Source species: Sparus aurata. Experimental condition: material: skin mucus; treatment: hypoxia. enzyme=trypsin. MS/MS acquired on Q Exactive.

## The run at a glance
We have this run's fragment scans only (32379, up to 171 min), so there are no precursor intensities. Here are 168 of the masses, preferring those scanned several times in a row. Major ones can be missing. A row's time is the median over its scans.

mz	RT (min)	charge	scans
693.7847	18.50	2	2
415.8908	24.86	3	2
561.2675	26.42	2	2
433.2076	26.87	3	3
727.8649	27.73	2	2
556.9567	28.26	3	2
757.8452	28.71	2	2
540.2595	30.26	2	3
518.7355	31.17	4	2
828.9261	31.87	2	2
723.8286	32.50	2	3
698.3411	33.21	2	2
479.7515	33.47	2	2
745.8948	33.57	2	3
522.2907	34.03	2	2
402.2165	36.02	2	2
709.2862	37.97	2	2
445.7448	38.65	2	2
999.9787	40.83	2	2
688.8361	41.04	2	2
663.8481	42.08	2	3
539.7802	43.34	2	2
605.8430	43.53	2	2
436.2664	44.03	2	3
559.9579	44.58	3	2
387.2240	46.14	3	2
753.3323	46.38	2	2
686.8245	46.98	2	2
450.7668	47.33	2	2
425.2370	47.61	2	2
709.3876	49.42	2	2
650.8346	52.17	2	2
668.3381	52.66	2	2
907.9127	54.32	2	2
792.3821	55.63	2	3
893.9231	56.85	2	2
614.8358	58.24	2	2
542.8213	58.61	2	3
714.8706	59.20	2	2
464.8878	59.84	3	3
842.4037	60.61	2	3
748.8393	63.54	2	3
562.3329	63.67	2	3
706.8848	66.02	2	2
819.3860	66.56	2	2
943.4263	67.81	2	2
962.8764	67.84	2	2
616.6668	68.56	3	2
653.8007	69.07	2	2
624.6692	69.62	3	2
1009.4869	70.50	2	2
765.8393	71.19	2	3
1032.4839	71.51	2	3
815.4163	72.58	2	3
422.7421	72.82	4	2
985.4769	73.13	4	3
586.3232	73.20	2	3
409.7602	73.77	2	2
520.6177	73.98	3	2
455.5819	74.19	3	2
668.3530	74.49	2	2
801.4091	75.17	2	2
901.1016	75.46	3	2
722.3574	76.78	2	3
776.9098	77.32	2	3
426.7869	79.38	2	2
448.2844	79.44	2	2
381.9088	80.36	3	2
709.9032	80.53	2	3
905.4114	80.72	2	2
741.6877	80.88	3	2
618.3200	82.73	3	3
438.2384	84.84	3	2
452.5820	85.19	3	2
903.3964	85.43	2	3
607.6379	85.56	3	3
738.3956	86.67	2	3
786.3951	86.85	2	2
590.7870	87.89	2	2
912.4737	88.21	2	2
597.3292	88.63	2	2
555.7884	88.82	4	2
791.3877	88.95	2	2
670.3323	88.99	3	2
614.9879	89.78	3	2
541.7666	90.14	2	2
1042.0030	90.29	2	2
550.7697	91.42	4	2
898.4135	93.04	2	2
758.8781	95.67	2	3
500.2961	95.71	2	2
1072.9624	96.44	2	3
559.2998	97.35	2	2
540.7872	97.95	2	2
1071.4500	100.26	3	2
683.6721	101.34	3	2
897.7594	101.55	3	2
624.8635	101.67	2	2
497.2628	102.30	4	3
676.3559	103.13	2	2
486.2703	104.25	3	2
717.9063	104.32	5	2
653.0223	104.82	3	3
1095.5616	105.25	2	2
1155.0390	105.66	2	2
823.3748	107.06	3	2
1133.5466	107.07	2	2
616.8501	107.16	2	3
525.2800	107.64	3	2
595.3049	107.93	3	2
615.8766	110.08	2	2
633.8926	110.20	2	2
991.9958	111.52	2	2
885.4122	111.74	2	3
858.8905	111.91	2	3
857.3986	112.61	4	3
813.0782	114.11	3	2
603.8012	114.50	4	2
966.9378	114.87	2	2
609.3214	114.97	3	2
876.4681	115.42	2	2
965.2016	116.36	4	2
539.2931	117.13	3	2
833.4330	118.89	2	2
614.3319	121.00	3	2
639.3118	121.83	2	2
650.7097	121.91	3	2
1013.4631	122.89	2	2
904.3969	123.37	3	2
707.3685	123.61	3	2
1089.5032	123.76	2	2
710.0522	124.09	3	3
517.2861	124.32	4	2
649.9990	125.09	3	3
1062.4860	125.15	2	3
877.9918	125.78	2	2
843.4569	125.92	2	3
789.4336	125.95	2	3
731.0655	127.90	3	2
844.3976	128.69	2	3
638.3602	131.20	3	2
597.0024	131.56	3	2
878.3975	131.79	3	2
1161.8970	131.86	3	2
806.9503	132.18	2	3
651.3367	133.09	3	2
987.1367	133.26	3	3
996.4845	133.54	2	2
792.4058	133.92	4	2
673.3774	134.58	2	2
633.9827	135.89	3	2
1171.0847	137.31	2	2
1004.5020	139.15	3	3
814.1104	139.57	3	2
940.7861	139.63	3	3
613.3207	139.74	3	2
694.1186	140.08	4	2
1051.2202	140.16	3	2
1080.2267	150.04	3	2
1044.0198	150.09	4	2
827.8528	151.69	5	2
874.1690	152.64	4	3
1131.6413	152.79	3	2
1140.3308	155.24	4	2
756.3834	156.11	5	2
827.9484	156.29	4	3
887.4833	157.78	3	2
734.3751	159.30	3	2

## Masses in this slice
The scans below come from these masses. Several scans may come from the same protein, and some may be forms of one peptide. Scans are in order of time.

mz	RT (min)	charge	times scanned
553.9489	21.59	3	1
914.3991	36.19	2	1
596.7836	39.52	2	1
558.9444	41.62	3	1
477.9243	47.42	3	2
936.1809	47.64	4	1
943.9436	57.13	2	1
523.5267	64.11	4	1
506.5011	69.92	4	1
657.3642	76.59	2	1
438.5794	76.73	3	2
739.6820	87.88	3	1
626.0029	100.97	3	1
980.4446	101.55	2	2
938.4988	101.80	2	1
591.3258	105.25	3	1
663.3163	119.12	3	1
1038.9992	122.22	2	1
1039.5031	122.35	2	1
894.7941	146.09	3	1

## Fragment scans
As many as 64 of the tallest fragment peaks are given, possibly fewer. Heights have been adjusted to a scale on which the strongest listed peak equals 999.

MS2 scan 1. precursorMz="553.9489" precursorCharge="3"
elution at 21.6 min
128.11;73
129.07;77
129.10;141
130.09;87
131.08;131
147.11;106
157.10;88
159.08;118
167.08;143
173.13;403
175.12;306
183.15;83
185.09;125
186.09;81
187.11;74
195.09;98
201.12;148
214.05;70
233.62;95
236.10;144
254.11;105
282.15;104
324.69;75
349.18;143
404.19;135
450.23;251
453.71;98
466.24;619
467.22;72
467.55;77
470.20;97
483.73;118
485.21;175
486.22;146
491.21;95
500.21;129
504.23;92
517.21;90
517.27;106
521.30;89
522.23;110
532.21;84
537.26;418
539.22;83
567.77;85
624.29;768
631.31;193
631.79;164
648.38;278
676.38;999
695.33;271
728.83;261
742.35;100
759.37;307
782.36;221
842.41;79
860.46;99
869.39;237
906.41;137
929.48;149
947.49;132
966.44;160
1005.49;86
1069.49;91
Ions assigned: y1+ (175.12), y3+ (349.18), y4+ (450.23), y5+ (537.26), y6+ (624.29), y7+ (695.33), y8+ (782.36), y9+ (869.39), y10+ (966.44), y10++ (483.73), b4-H2O+ (466.24), b4-H2O++ (233.62), b5-H2O++ (282.15), b6-H2O+ (676.38), b8-H2O+ (860.46), b9-H2O+ (947.49), int. SA-CO (131.08), int. PS-CO (157.10), int. SA (159.08), int. PS-H2O (167.08), int. PS (185.09)
Best hit: EPTRPLPSSASSTSSR [0.99]
From: Conserved oligomeric Golgi complex subunit 2 (COG2, A0A671TSV0)
Probable second peptide in the scan: VTM[Oxidation]QNLNDR (2+), giving b2+ (201.12), y3+ (404.19), y4+ (517.27), y5+ (631.31), y6+ (759.37), y7+ (906.41)

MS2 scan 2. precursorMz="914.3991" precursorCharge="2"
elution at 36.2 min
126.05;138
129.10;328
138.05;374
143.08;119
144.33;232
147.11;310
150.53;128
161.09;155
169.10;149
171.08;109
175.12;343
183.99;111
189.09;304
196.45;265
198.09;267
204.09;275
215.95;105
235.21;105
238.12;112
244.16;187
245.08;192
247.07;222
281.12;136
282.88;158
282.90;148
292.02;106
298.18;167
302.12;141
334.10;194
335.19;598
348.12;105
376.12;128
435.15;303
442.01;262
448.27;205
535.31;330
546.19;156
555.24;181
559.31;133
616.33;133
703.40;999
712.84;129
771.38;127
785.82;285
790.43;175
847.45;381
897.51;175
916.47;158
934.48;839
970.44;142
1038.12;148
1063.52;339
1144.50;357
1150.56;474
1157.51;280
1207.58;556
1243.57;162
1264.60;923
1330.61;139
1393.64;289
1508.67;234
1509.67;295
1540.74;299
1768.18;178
Ions assigned: y1+ (147.11), y3+ (335.19), y4+ (448.27), y5+ (535.31), y7+ (703.40), y8+ (790.43), y9+ (847.45), y10+ (934.48), y11+ (1063.52), y12+ (1150.56), y13+ (1207.58), y14+ (1264.60), y15+ (1393.64), y16+ (1508.67), b2+ (189.09), b4+ (435.15), y1-H2O+ (129.10), y10-H2O+ (916.47), b2-H2O+ (171.08), b3-H2O+ (302.12), b5-H2O+ (546.19), a2+ (161.09), int. PA (169.10), int. DE (245.08), int. MD (247.07), int. SMD (334.10), int. MDE (376.12), y16+ 13C (1509.67)
Best hit: TSMDEGGSESGSPASLSTK [0.99]
From: Conserved oligomeric Golgi complex subunit 2 (COG2, A0A671TSV0)

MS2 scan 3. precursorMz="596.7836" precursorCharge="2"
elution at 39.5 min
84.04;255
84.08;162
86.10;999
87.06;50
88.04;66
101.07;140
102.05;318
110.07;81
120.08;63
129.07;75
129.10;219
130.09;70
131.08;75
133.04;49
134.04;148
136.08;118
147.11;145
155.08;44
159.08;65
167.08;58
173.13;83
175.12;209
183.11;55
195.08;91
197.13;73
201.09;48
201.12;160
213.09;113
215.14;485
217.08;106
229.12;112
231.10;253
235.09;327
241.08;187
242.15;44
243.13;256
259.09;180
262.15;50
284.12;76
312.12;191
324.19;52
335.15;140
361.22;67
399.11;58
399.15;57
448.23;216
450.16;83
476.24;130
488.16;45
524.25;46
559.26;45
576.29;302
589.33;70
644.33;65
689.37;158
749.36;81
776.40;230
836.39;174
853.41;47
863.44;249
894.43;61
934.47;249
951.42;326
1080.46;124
Ions assigned: y1+ (175.12), y2+ (335.15), y3+ (448.23), y4+ (576.29), y5+ (689.37), y6+ (776.40), y7+ (863.44), y8+ (934.47), b2+ (259.09), y4-NH3+ (559.26), b2-H2O+ (241.08), b3-H2O+ (312.12), b4-H2O+ (399.15), a1+ (102.05), a2+ (231.10), int. AS-CO (131.08), int. AS (159.08), int. SL-CO (173.13), int. SL-H2O (183.11), int. EA (201.09), int. SL (201.12), int. LQ (242.15), immonium E-H2O (84.04), immonium L/I (86.10), immonium Q (101.07), immonium C(cam) (133.04)
Best hit: EEASSLQLC[Carbamidomethyl]R [0.99]
From: palmitoyl-CoA hydrolase (ACOT7, A0A671TJ34)
Probable second peptide in the scan: IEDSC[Carbamidomethyl]IDVSR (2+), giving b2+ (243.13), y2+ (262.15), y3+ (361.22), y4+ (476.24), y5+ (589.33), y6+ (749.36), y7+ (836.39), y8+ (951.42), y9+ (1080.46)

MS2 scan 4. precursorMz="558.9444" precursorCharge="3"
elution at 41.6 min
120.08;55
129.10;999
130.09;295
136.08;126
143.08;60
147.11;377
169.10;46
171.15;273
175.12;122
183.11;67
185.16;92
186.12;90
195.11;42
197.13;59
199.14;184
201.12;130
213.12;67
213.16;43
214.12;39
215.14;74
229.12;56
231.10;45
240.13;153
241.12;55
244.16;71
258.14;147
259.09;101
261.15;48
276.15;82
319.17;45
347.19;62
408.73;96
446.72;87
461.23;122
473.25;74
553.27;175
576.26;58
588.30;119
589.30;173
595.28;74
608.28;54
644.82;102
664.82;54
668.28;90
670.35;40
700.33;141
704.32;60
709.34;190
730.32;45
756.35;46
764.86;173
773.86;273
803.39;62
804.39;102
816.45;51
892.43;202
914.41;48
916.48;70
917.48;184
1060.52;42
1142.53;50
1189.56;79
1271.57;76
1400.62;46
Ions assigned: y1+ (147.11), y2+ (276.15), y3+ (347.19), y7+ (816.45), y7++ (408.73), y8++ (473.25), y9+ (1060.52), y10+ (1189.56), y10++ (595.28), y11++ (644.82), y12++ (709.34), y13++ (773.86), b2+ (258.14), b6+ (730.32), b10++ (608.28), b11++ (664.82), b12++ (700.33), b13++ (764.86), y1-H2O+ (129.10), y1-NH3+ (130.09), b2-H2O+ (240.13), b2-NH3+ (241.12), b13-NH3++ (756.35), parent-NH3+++ (553.27)
Best hit: KEEVEDEARELAEK [0.99]
From: a variant or close relative of Interferon-induced protein with tetratricopeptide repeats 1-like (LOC115590993, A0A671URK2)

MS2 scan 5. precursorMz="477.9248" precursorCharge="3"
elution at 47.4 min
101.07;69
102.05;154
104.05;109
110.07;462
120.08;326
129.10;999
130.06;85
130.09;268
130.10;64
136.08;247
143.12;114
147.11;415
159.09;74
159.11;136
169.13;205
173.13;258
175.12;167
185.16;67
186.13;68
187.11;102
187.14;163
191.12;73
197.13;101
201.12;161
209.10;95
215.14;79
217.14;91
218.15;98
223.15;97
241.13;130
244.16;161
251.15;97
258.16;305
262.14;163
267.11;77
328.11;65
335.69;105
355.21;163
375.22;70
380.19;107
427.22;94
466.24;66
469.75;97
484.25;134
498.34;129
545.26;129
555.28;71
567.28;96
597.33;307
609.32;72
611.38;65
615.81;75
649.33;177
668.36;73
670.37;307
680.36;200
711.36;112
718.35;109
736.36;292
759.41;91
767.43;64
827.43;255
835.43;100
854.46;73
Ions assigned: y1+ (147.11), y2+ (218.15), y3+ (355.21), y4+ (484.25), y5+ (597.33), y10++ (609.32), b2+ (215.14), b5+ (649.33), b6+ (736.36), b7+ (835.43), y1-H2O+ (129.10), y1-NH3+ (130.09), y2-NH3+ (201.12), y4-H2O+ (466.24), b2-H2O+ (197.13), b6-H2O+ (718.35), a2+ (187.14), int. LEH (380.19), immonium E (102.05), immonium H (110.07), immonium Y (136.08)
Best hit: TLRYDSVLEHAK [0.99]
From: Selenoprotein J (selenoj, A0A671Y2R8)

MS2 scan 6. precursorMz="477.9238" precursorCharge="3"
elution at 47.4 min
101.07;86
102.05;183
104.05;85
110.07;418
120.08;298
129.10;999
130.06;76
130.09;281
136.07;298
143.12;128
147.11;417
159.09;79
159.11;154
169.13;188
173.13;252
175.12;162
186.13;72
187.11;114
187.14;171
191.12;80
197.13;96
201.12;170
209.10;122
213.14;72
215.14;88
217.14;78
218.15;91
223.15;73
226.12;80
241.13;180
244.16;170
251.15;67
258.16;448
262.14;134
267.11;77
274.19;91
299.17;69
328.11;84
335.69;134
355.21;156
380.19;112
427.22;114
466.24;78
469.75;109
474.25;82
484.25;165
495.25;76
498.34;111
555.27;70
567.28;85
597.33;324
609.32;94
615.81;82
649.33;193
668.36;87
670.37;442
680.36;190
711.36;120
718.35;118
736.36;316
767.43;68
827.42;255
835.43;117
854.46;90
The same precursor as scan 5 and at about the same time. Shared peaks include scan 5's b6+, b7+, y1+, y2+, y3+, y4+, y5+ and y10++.
Ions assigned: y1+ (147.11), y2+ (218.15), y3+ (355.21), y4+ (484.25), y5+ (597.33), y5++ (299.17), y10++ (609.32), b2+ (215.14), b5+ (649.33), b6+ (736.36), b7+ (835.43), y1-H2O+ (129.10), y1-NH3+ (130.09), y2-NH3+ (201.12), y4-H2O+ (466.24), b2-H2O+ (197.13), b6-H2O+ (718.35), a2+ (187.14), int. LEH (380.19), immonium E (102.05), immonium H (110.07), immonium Y (136.07)
Best hit: TLRYDSVLEHAK [0.99]
From: Selenoprotein J (selenoj, A0A671Y2R8)

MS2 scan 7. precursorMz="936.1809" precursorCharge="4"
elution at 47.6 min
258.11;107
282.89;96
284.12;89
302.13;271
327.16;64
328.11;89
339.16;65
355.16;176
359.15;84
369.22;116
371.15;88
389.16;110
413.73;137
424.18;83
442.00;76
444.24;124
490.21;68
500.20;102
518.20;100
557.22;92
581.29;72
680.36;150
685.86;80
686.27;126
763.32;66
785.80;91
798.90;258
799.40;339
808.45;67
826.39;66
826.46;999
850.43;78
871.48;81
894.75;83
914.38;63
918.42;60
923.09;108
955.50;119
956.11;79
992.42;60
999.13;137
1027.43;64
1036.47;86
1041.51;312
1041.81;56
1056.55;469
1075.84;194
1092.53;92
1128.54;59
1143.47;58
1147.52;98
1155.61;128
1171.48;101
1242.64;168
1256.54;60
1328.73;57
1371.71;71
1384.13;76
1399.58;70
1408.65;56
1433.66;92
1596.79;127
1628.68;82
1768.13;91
Ions assigned: y7+ (826.46), y7++ (413.73), y8+ (955.50), y9+ (1056.55), y10+ (1155.61), y11+ (1242.64), y12++ (685.86), y14+ (1596.79), y14++ (798.90), y19++ (1041.51), y26++ (1384.13), y26+++ (923.09), y27++ (1433.66), y27+++ (956.11), y28+++ (999.13), y29+++ (1041.81), y32+++ (1147.52), b3+ (302.13), b4+ (389.16), b5+ (518.20), y7-H2O+ (808.45), b3-H2O+ (284.12), b4-H2O+ (371.15), b5-H2O+ (500.20), b18-NH3++ (914.38), a5+ (490.21), int. QE (258.11), int. PEQ (355.16), int. ETQ (359.15), int. PPKEE (581.29), int. PPKEEV (680.36), y14++ 13C (799.40)
Best hit: TAESETQEVSGSESHTPSAETPEQSVTEPPKEEVK [0.90]
From: Neurobeachin (LRBA, A0A671UAJ2)

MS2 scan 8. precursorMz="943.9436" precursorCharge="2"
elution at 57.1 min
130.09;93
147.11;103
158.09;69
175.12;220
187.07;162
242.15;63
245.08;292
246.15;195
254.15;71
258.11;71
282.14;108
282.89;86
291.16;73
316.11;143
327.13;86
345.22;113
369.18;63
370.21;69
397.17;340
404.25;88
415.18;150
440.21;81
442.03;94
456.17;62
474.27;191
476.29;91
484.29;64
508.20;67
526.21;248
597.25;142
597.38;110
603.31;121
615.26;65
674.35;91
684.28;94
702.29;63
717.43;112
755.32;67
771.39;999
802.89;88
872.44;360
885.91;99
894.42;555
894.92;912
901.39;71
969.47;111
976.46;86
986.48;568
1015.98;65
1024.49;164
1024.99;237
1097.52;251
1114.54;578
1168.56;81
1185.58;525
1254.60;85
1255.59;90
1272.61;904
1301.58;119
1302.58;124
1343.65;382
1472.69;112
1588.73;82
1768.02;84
Ions assigned: y1+ (175.12), y2+ (246.15), y3+ (345.22), y4+ (474.27), y5+ (603.31), y6+ (674.35), y7+ (771.39), y8+ (872.44), y9+ (986.48), y10+ (1114.54), y11+ (1185.58), y12+ (1272.61), y13+ (1343.65), y14+ (1472.69), b2+ (187.07), b4+ (415.18), b6+ (615.26), b7+ (702.29), b9+ (901.39), y1-NH3+ (158.09), y9-NH3+ (969.47), y10-NH3+ (1097.52), y11-NH3+ (1168.56), y12-H2O+ (1254.60), y12-NH3+ (1255.59), b3-H2O+ (282.14), b4-H2O+ (397.17), b5-H2O+ (526.21), b6-H2O+ (597.25), b7-H2O+ (684.28), b8-H2O+ (755.32), int. DE (245.08), int. DEA (316.11)
Best hit: EGLDEASAQNTPAEEVAR [0.99]
From: Connector enhancer of kinase suppressor of Ras 1 (cnksr1, A0A671VAN0)

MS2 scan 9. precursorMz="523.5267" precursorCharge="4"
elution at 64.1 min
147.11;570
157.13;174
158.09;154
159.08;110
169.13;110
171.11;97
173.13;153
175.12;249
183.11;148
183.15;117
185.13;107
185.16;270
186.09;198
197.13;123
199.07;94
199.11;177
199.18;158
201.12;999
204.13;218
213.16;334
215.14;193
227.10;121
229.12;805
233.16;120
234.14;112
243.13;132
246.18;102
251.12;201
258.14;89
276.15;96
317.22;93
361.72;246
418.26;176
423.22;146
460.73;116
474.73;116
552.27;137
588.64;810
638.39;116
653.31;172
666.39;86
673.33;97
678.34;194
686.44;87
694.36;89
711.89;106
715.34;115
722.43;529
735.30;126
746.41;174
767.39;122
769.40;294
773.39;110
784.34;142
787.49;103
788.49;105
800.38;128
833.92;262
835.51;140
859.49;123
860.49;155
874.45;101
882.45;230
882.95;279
Ions assigned: y1+ (147.11), y2+ (204.13), y3+ (317.22), y4+ (418.26), y13++ (711.89), y14++ (769.40), y15++ (833.92), y16++ (882.45), y16+++ (588.64), b2+ (229.12), a2+ (201.12), y16++ 13C (882.95)
Best hit: VEVPEDELRAHVQNGTLGK [0.99]
From: DNA helicase (XRCC6, A0A671TZ73)

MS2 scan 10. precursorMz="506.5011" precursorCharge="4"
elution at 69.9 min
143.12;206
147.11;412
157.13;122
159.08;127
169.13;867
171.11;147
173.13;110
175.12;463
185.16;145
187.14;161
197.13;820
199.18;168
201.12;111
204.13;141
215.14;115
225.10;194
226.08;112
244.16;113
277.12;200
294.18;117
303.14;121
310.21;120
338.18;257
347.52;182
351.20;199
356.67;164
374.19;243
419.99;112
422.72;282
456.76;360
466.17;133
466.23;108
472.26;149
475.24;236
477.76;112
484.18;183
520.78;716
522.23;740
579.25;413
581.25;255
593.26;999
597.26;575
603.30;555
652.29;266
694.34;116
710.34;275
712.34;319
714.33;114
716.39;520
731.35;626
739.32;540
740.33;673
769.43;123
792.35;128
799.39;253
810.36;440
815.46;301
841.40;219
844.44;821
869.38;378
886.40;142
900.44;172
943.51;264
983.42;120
Ions assigned: y1+ (175.12), y2+ (338.18), y3+ (475.24), y4+ (603.30), y5+ (731.35), y6+ (844.44), y6++ (422.72), y7+ (943.51), y7++ (472.26), y8++ (520.78), y8+++ (347.52), b4+ (522.23), b5+ (593.26), b6+ (740.33), b7+ (869.38), b8+ (983.42), y5-NH3+ (714.33), b2-NH3+ (303.14), a6+ (712.34), int. PV-CO (169.13), int. PV (197.13), int. FE (277.12), int. PVI (310.21)
Best hit: YRSDAFENPVIQQHYR [0.99]
From: a variant or close relative of DNA helicase (XRCC6, A0A671TZ73)

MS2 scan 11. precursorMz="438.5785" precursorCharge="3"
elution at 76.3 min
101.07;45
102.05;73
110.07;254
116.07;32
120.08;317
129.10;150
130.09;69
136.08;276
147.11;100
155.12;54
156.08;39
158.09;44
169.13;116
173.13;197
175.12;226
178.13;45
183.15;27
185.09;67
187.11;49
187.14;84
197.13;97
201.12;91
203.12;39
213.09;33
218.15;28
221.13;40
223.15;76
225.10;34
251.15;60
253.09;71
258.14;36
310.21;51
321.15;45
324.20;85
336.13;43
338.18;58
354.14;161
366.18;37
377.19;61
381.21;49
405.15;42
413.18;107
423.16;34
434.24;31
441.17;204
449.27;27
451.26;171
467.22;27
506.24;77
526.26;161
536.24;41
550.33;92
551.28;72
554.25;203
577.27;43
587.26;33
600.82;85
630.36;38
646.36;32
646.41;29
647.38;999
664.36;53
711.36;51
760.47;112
Ions assigned: y1+ (175.12), y2+ (338.18), y3+ (451.26), y4+ (550.33), y5+ (647.38), y5++ (324.20), y6+ (760.47), y7++ (449.27), y10++ (600.82), b2+ (201.12), b5+ (554.25), y1-NH3+ (158.09), y2-NH3+ (321.15), y3-NH3+ (434.24), y5-NH3+ (630.36), b5-H2O+ (536.24), a2+ (173.13), a5+ (526.26), int. PV-CO (169.13), int. PV (197.13), int. HI-CO (223.15), int. DH-CO (225.10), int. HI (251.15), int. DH (253.09), int. IPV (310.21), int. TDH-H2O (336.13), int. TDH (354.14), int. DHI (366.18), int. STDH (441.17), int. TDHI (467.22), immonium H (110.07), immonium Y (136.08)
Best hit: LSTDHIPVLYR [0.99]
From: glutamine--fructose-6-phosphate transaminase (isomerizing) (GFPT1, A0A671UJ77)

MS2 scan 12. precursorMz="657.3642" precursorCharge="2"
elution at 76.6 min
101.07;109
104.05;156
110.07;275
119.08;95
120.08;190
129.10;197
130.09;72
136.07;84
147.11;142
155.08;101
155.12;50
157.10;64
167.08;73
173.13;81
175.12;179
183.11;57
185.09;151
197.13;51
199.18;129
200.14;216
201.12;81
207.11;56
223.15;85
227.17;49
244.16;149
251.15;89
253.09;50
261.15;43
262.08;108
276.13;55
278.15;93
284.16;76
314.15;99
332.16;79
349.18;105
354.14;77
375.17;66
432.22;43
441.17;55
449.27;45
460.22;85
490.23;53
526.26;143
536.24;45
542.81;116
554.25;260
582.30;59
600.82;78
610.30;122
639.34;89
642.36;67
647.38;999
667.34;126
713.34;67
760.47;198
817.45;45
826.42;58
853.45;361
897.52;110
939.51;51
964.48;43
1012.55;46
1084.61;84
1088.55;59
Same neutral mass as scan 11, at another charge and at about the same time. Recurring here: scan 11's b2+, b5+, y1+, y5+, y6+, y7++ and y10++.
Ions assigned: y1+ (175.12), y5+ (647.38), y6+ (760.47), y7+ (897.52), y7++ (449.27), y8+ (1012.55), y10++ (600.82), b2+ (201.12), b5+ (554.25), b6+ (667.34), b2-H2O+ (183.11), b3-H2O+ (284.16), b5-H2O+ (536.24), a2+ (173.13), a5+ (526.26), a6+ (639.34), int. TDH (354.14), int. STDH (441.17), immonium H (110.07), immonium Y (136.07)
Best hit: LSTDHIPVLYR [0.99]
From: glutamine--fructose-6-phosphate transaminase (isomerizing) (GFPT1, A0A671UJ77)

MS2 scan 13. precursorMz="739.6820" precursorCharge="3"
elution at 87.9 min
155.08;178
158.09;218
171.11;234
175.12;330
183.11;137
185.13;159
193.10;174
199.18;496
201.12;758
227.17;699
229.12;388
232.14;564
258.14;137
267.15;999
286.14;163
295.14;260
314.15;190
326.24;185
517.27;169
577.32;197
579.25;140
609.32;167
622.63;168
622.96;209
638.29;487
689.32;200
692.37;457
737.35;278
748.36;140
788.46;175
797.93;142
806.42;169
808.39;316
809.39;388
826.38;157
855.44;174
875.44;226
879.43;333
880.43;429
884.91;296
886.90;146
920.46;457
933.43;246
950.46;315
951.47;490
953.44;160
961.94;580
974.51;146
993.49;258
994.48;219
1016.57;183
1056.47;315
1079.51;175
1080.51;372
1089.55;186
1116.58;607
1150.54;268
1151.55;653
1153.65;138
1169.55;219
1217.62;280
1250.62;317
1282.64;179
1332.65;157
Ions assigned: y5+ (692.37), y6+ (806.42), y7+ (920.46), y9+ (1116.58), y10+ (1217.62), y10++ (609.32), y11+ (1332.65), y12++ (748.36), y15++ (884.91), y16++ (933.43), y16+++ (622.63), y17++ (961.94), b2+ (295.14), y2-H2O+ (258.14), y17-NH3++ (953.44), a2+ (267.15), y16+++ 13C (622.96)
Best hit: FFGPGSEYDTPVNNPYREK [0.99]
From: Selenoprotein J (selenoj, A0A671Y2R8)
Probable second peptide in the scan: LLVAEAAAVGYQDR (2+), giving y1+ (175.12), b2+ (227.17), b3+ (326.24), y5+ (638.29), y6+ (737.35), y7+ (808.39), y8+ (879.43), y9+ (950.46), y10+ (1079.51), y11+ (1150.54)

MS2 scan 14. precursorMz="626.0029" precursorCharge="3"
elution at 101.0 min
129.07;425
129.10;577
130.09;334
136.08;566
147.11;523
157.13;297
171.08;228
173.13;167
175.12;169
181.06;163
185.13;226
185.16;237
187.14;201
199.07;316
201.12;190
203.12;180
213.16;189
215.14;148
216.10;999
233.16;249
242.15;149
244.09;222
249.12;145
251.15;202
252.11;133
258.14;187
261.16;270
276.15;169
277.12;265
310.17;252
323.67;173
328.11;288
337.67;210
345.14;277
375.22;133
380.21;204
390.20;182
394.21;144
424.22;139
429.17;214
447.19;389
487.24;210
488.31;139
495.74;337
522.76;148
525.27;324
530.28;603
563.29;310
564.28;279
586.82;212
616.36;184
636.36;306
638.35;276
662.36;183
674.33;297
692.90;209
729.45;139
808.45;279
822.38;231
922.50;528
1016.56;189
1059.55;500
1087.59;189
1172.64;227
Ions assigned: y1+ (147.11), y2+ (310.17), y3+ (424.22), y4+ (525.27), y5+ (638.35), y7+ (808.45), y8+ (922.50), y9+ (1059.55), y9++ (530.28), y10+ (1172.64), y10++ (586.82), y11++ (636.36), y12++ (692.90), b2+ (216.10), b3+ (345.14), b10++ (563.29), y1-H2O+ (129.10), y1-NH3+ (130.09), b2-NH3+ (199.07), b3-NH3+ (328.11), int. IV-CO (185.16), int. IT-CO (187.14), int. IV (213.16), int. IT (215.14), int. FI-CO (233.16), int. NE (244.09), int. EF-CO (249.12), int. IH (251.15), int. HN (252.11), int. FI (261.16), int. EF (277.12), int. EFI (390.20), immonium Y (136.08)
Best hit: TNEFIVIHNGIITNYK [0.99]
From: glutamine--fructose-6-phosphate transaminase (isomerizing) (GFPT1, A0A671UJ77)

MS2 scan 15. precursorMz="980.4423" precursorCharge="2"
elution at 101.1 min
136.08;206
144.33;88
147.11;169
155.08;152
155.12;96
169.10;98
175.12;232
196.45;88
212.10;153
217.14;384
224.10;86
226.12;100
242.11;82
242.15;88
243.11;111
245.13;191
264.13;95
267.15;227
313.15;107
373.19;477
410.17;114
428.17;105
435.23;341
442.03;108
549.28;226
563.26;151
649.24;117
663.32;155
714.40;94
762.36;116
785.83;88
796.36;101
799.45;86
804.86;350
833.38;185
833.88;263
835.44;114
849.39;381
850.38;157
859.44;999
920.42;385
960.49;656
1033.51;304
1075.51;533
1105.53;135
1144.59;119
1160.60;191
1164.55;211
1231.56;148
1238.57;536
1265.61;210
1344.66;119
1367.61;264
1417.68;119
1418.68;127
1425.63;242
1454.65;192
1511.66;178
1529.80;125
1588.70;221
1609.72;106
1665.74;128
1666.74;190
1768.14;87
Compared with scan 13, this peptide measures about 257.15 Da lighter. Shifted by that mass, divided by the ion's charge: that scan's y7+ to 663.32 (y5+ here), y9+ to 859.44 (y7+ here), y10+ to 960.49 (y8+ here), y11+ to 1075.51 (y9+ here), y16++ to 804.86 (y14++ here).
Ions assigned: y1+ (175.12), y3+ (435.23), y4+ (549.28), y5+ (663.32), y7+ (859.44), y8+ (960.49), y9+ (1075.51), y10+ (1238.57), y11+ (1367.61), y12+ (1454.65), y13+ (1511.66), y14++ (804.86), y15+ (1665.74), y15++ (833.38), a2+ (267.15), int. GP (155.08), int. NP (212.10), int. PGS-H2O (224.10), int. PGS (242.11), int. PGSEYD (649.24), immonium Y (136.08), y15++ 13C (833.88), y15+ 13C (1666.74)
Best hit: FFGPGSEYDTPVNNPYR [0.90]
From: Selenoprotein J (selenoj, A0A671Y2R8)

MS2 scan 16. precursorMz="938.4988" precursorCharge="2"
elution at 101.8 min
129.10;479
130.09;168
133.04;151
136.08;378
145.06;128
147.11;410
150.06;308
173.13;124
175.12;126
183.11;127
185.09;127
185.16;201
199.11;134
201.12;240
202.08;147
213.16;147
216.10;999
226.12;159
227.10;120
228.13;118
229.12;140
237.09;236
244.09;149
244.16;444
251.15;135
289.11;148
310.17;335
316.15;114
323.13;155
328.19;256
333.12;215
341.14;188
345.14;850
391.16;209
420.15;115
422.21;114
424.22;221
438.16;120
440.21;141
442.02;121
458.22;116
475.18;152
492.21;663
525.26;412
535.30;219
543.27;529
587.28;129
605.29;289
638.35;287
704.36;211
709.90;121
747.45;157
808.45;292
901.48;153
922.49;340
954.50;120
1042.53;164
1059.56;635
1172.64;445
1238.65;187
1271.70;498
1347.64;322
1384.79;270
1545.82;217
The same neutral mass as scan 14, at another charge. The peaks in common include that scan's y2+, y3+, y4+, y5+, y7+, y8+, y9+ and y10+.
Ions assigned: y1+ (147.11), y2+ (310.17), y3+ (424.22), y4+ (525.26), y5+ (638.35), y7+ (808.45), y8+ (922.49), y9+ (1059.56), y10+ (1172.64), y11+ (1271.70), y12+ (1384.79), b2+ (216.10), b3+ (345.14), b4+ (492.21), b5+ (605.29), b6+ (704.36), b8+ (954.50), b11+ (1238.65), y1-H2O+ (129.10), y1-NH3+ (130.09), y9-NH3+ (1042.53), b4-NH3+ (475.18), b5-H2O+ (587.28), int. IV-CO (185.16), int. IV (213.16), int. NE (244.09), int. IH (251.15), int. NEF (391.16), int. IHNG (422.21), immonium Y (136.08)
Best hit: TNEFIVIHNGIITNYK [0.99]
From: glutamine--fructose-6-phosphate transaminase (isomerizing) (GFPT1, A0A671UJ77)

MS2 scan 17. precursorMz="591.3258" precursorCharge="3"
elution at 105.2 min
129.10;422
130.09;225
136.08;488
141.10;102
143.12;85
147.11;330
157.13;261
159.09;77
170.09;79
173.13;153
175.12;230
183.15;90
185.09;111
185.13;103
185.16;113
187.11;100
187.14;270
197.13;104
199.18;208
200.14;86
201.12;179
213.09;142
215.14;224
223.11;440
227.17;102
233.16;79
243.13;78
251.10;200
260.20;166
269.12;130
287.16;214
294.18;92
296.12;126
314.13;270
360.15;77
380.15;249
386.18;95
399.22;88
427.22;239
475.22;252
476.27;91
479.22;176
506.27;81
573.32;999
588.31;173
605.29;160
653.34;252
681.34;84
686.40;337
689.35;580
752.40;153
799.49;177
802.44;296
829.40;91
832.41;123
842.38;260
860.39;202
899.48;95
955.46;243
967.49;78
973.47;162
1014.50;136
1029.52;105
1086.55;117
Ions assigned: y1+ (147.11), y2+ (260.20), y4+ (476.27), y5+ (573.32), y5++ (287.16), y6+ (686.40), y7+ (799.49), b3+ (386.18), b8+ (860.39), b9+ (973.47), b10+ (1086.55), y1-H2O+ (129.10), y1-NH3+ (130.09), b8-H2O+ (842.38), b9-H2O+ (955.46), int. PSE-H2O (296.12), int. PSE (314.13), int. LPSE (427.22)
Best hit: TFHTQTGSLLLPSEIK [0.99]
From: DNA helicase (XRCC6, A0A671TZ73)

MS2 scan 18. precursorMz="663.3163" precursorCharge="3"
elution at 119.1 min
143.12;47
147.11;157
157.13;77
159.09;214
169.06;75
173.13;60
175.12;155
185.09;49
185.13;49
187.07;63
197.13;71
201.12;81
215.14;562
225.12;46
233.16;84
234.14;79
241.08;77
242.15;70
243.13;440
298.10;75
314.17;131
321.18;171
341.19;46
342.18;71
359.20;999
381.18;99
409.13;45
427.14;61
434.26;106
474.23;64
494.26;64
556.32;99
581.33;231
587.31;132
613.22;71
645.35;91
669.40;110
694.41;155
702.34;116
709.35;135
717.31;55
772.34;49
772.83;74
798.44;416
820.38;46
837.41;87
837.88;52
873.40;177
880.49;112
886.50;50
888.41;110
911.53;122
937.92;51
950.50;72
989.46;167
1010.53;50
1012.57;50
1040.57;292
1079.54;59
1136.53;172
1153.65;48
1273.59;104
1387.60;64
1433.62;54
Ions assigned: y1+ (175.12), y3+ (359.20), y4+ (474.23), y5+ (587.31), y6+ (702.34), y7+ (888.41), y8+ (989.46), y9+ (1136.53), y10+ (1273.59), y11+ (1433.62), y11++ (717.31), y13++ (837.88), y14++ (873.40), y15++ (937.92), b2+ (243.13), b3+ (314.17), y3-H2O+ (341.19), y3-NH3+ (342.18), y12-H2O++ (772.34), y12-NH3++ (772.83), b2-H2O+ (225.12), a2+ (215.14), int. AL-CO (157.13), int. PS (185.09), int. AL (185.13), int. LQ (242.15), immonium W (159.09)
Best hit: LEALQC[Carbamidomethyl]HFTWDLDPSR [0.99]
From: Interferon-induced protein with tetratricopeptide repeats 1-like (LOC115590993, A0A671URK2)
Probable second peptide in the scan: EGEEWIFLSSK (2+), giving y1+ (147.11), b2+ (187.07), y2+ (234.14), y3+ (321.18), y4+ (434.26), y5+ (581.33), y6+ (694.41), y7+ (880.49)

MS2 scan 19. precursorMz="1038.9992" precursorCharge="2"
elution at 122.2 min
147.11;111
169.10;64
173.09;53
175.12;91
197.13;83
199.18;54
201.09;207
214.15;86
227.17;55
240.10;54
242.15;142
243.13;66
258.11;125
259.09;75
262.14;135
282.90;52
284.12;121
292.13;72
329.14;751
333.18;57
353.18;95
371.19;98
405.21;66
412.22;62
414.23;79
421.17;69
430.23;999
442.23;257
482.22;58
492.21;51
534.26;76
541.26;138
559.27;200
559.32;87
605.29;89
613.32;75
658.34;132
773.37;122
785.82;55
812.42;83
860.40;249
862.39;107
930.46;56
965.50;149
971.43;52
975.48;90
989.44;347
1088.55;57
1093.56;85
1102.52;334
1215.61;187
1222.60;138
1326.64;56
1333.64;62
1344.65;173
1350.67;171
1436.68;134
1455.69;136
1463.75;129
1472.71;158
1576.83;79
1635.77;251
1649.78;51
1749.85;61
Ions assigned: y1+ (147.11), y2+ (262.14), y3+ (333.18), y4+ (430.23), y6+ (658.34), y7+ (773.37), y8+ (860.40), y9+ (989.44), y10+ (1102.52), y11+ (1215.61), y12+ (1344.65), y13+ (1472.71), y14+ (1635.77), b2+ (201.09), b3+ (329.14), b4+ (442.23), b5+ (605.29), b7+ (862.39), b8+ (975.48), b9+ (1088.55), y4-H2O+ (412.22), y9-H2O+ (971.43), y12-H2O+ (1326.64), y13-NH3+ (1455.69), a2+ (173.09), a4+ (414.23), int. PA (169.10), int. LL-CO (199.18), int. QI-CO (214.15), int. LL (227.17), int. EQ-H2O (240.10), int. QI (242.15), int. EL (243.13), int. EQ (258.11), int. DPA (284.12), int. YQ (292.13), int. EQI-H2O (353.18), int. EQI (371.19), int. QIY (405.21), int. YQE (421.17), int. EQIY (534.26)
Best hit: AEQIYQELLESDLDPADK [0.99]
From: a variant or close relative of Interferon-induced protein with tetratricopeptide repeats 1-like (LOC115590993, A0A671URK2)

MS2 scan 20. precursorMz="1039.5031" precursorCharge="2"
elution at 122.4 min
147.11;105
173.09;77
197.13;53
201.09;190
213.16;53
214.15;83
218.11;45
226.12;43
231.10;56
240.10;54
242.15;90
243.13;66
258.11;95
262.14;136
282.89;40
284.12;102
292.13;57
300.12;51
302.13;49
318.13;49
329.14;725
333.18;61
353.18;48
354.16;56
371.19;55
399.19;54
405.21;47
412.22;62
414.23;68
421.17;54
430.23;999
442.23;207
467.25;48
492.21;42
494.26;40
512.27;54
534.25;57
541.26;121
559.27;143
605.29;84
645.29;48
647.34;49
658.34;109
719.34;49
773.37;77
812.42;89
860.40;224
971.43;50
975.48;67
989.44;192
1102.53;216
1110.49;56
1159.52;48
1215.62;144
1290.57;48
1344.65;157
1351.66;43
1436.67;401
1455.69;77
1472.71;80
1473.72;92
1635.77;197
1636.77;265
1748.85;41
Ions assigned: y1+ (147.11), y2+ (262.14), y3+ (333.18), y4+ (430.23), y6+ (658.34), y7+ (773.37), y8+ (860.40), y9+ (989.44), y10+ (1102.53), y11+ (1215.62), y12+ (1344.65), y13+ (1472.71), y14+ (1635.77), y15+ (1748.85), b2+ (201.09), b3+ (329.14), b4+ (442.23), b5+ (605.29), b8+ (975.48), y4-H2O+ (412.22), y9-H2O+ (971.43), y13-NH3+ (1455.69), a2+ (173.09), a4+ (414.23), int. QI-CO (214.15), int. EQ-H2O (240.10), int. QI (242.15), int. EL (243.13), int. EQ (258.11), int. DPA (284.12), int. YQ (292.13), int. EQI-H2O (353.18), int. EQI (371.19), int. QIY (405.21), int. YQE (421.17), int. EQIY (534.25), y13+ 13C (1473.72), y14+ 13C (1636.77)
Best hit: AEQIYQELLESDLDPADK isolated at M+1 [0.90]
From: a variant or close relative of Interferon-induced protein with tetratricopeptide repeats 1-like (LOC115590993, A0A671URK2)

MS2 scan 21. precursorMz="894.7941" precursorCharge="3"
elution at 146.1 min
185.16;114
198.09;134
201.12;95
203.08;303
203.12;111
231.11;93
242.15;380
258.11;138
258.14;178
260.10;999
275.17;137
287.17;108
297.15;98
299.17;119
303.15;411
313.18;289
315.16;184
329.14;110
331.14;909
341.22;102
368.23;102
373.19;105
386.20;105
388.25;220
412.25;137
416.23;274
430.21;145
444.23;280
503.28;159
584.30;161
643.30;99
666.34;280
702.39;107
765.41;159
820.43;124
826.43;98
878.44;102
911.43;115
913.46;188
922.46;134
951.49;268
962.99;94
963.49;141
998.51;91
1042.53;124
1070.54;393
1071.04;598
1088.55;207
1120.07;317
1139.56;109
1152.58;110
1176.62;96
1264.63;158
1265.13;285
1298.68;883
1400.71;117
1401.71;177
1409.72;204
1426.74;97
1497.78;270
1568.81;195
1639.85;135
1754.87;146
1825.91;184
Ions assigned: y2+ (275.17), y3+ (388.25), y4+ (503.28), y5+ (666.34), y6+ (765.41), y7+ (951.49), y8+ (1088.55), y10+ (1298.68), y11+ (1426.74), y12+ (1497.78), y13+ (1568.81), y14+ (1639.85), y14++ (820.43), y15+ (1754.87), y16+ (1825.91), y16++ (913.46), y17++ (962.99), y18++ (998.51), y20++ (1070.54), y21++ (1120.07), y22++ (1176.62), b2+ (203.08), b3+ (260.10), b4+ (331.14), b5+ (444.23), y2-NH3+ (258.14), y11-NH3+ (1409.72), a4+ (303.15), a5+ (416.23), int. LQ (242.15), int. ADA (258.11), int. AQP (297.15), int. VGSA (315.16), int. ADAA (329.14), int. GAIV (341.22), int. MGAI (373.19), y17++ 13C (963.49), y20++ 13C (1071.04)
Best hit: AMGAIVGSAVADAAAQPLHWVYDLQK [0.99]
From: Selenoprotein J (selenoj, A0A671Y2R8)

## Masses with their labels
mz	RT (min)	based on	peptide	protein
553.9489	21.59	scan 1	EPTRPLPSSASSTSSR	COG2
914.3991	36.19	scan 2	TSMDEGGSESGSPASLSTK	COG2
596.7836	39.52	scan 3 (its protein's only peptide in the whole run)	EEASSLQLC[Carbamidomethyl]R	ACOT7 (rests on one peptide)
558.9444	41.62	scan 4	KEEVEDEARELAEK	a variant or close relative of Interferon-induced protein with tetratricopeptide repeats 1-like (A0A671URK2)
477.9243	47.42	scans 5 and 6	TLRYDSVLEHAK	selenoj
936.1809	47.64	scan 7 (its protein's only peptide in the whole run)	TAESETQEVSGSESHTPSAETPEQSVTEPPKEEVK	LRBA (rests on one peptide)
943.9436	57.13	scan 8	EGLDEASAQNTPAEEVAR	cnksr1
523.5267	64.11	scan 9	VEVPEDELRAHVQNGTLGK	XRCC6
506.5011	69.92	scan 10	YRSDAFENPVIQQHYR	a variant or close relative of XRCC6
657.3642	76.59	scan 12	LSTDHIPVLYR	GFPT1
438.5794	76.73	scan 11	LSTDHIPVLYR	GFPT1
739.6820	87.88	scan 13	FFGPGSEYDTPVNNPYREK	selenoj
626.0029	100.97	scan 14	TNEFIVIHNGIITNYK	GFPT1
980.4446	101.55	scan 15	FFGPGSEYDTPVNNPYR	selenoj
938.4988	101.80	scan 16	TNEFIVIHNGIITNYK	GFPT1
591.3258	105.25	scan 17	TFHTQTGSLLLPSEIK	XRCC6
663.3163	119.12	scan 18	LEALQC[Carbamidomethyl]HFTWDLDPSR	Interferon-induced protein with tetratricopeptide repeats 1-like (A0A671URK2)
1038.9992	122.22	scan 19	AEQIYQELLESDLDPADK	a variant or close relative of Interferon-induced protein with tetratricopeptide repeats 1-like (A0A671URK2)
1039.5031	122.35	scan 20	AEQIYQELLESDLDPADK isolated at M+1	a variant or close relative of Interferon-induced protein with tetratricopeptide repeats 1-like (A0A671URK2)
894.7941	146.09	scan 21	AMGAIVGSAVADAAAQPLHWVYDLQK	selenoj

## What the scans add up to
- Scans 1 and 2: 2 peptides of Conserved oligomeric Golgi complex subunit 2 (COG2, A0A671TSV0). These scans cover residues 469-503 of its 728 residues.
- Scans 4, 18, 19 and 20: 3 peptides of Interferon-induced protein with tetratricopeptide repeats 1-like (LOC115590993, A0A671URK2) or of its close relatives.
- Scans 5, 6, 13, 15 and 21: 4 peptides of Selenoprotein J (selenoj, A0A671Y2R8). These scans cover residues 9-34, 95-113 and 300-311 of its 318 residues.
- Scans 9, 10 and 17: 3 peptides of DNA helicase (XRCC6, A0A671TZ73) or of its close relatives.
- Scans 11, 12, 14 and 16: 2 peptides of glutamine--fructose-6-phosphate transaminase (isomerizing) (GFPT1, A0A671UJ77). These scans cover residues 115-130 and 217-227 of its 682 residues.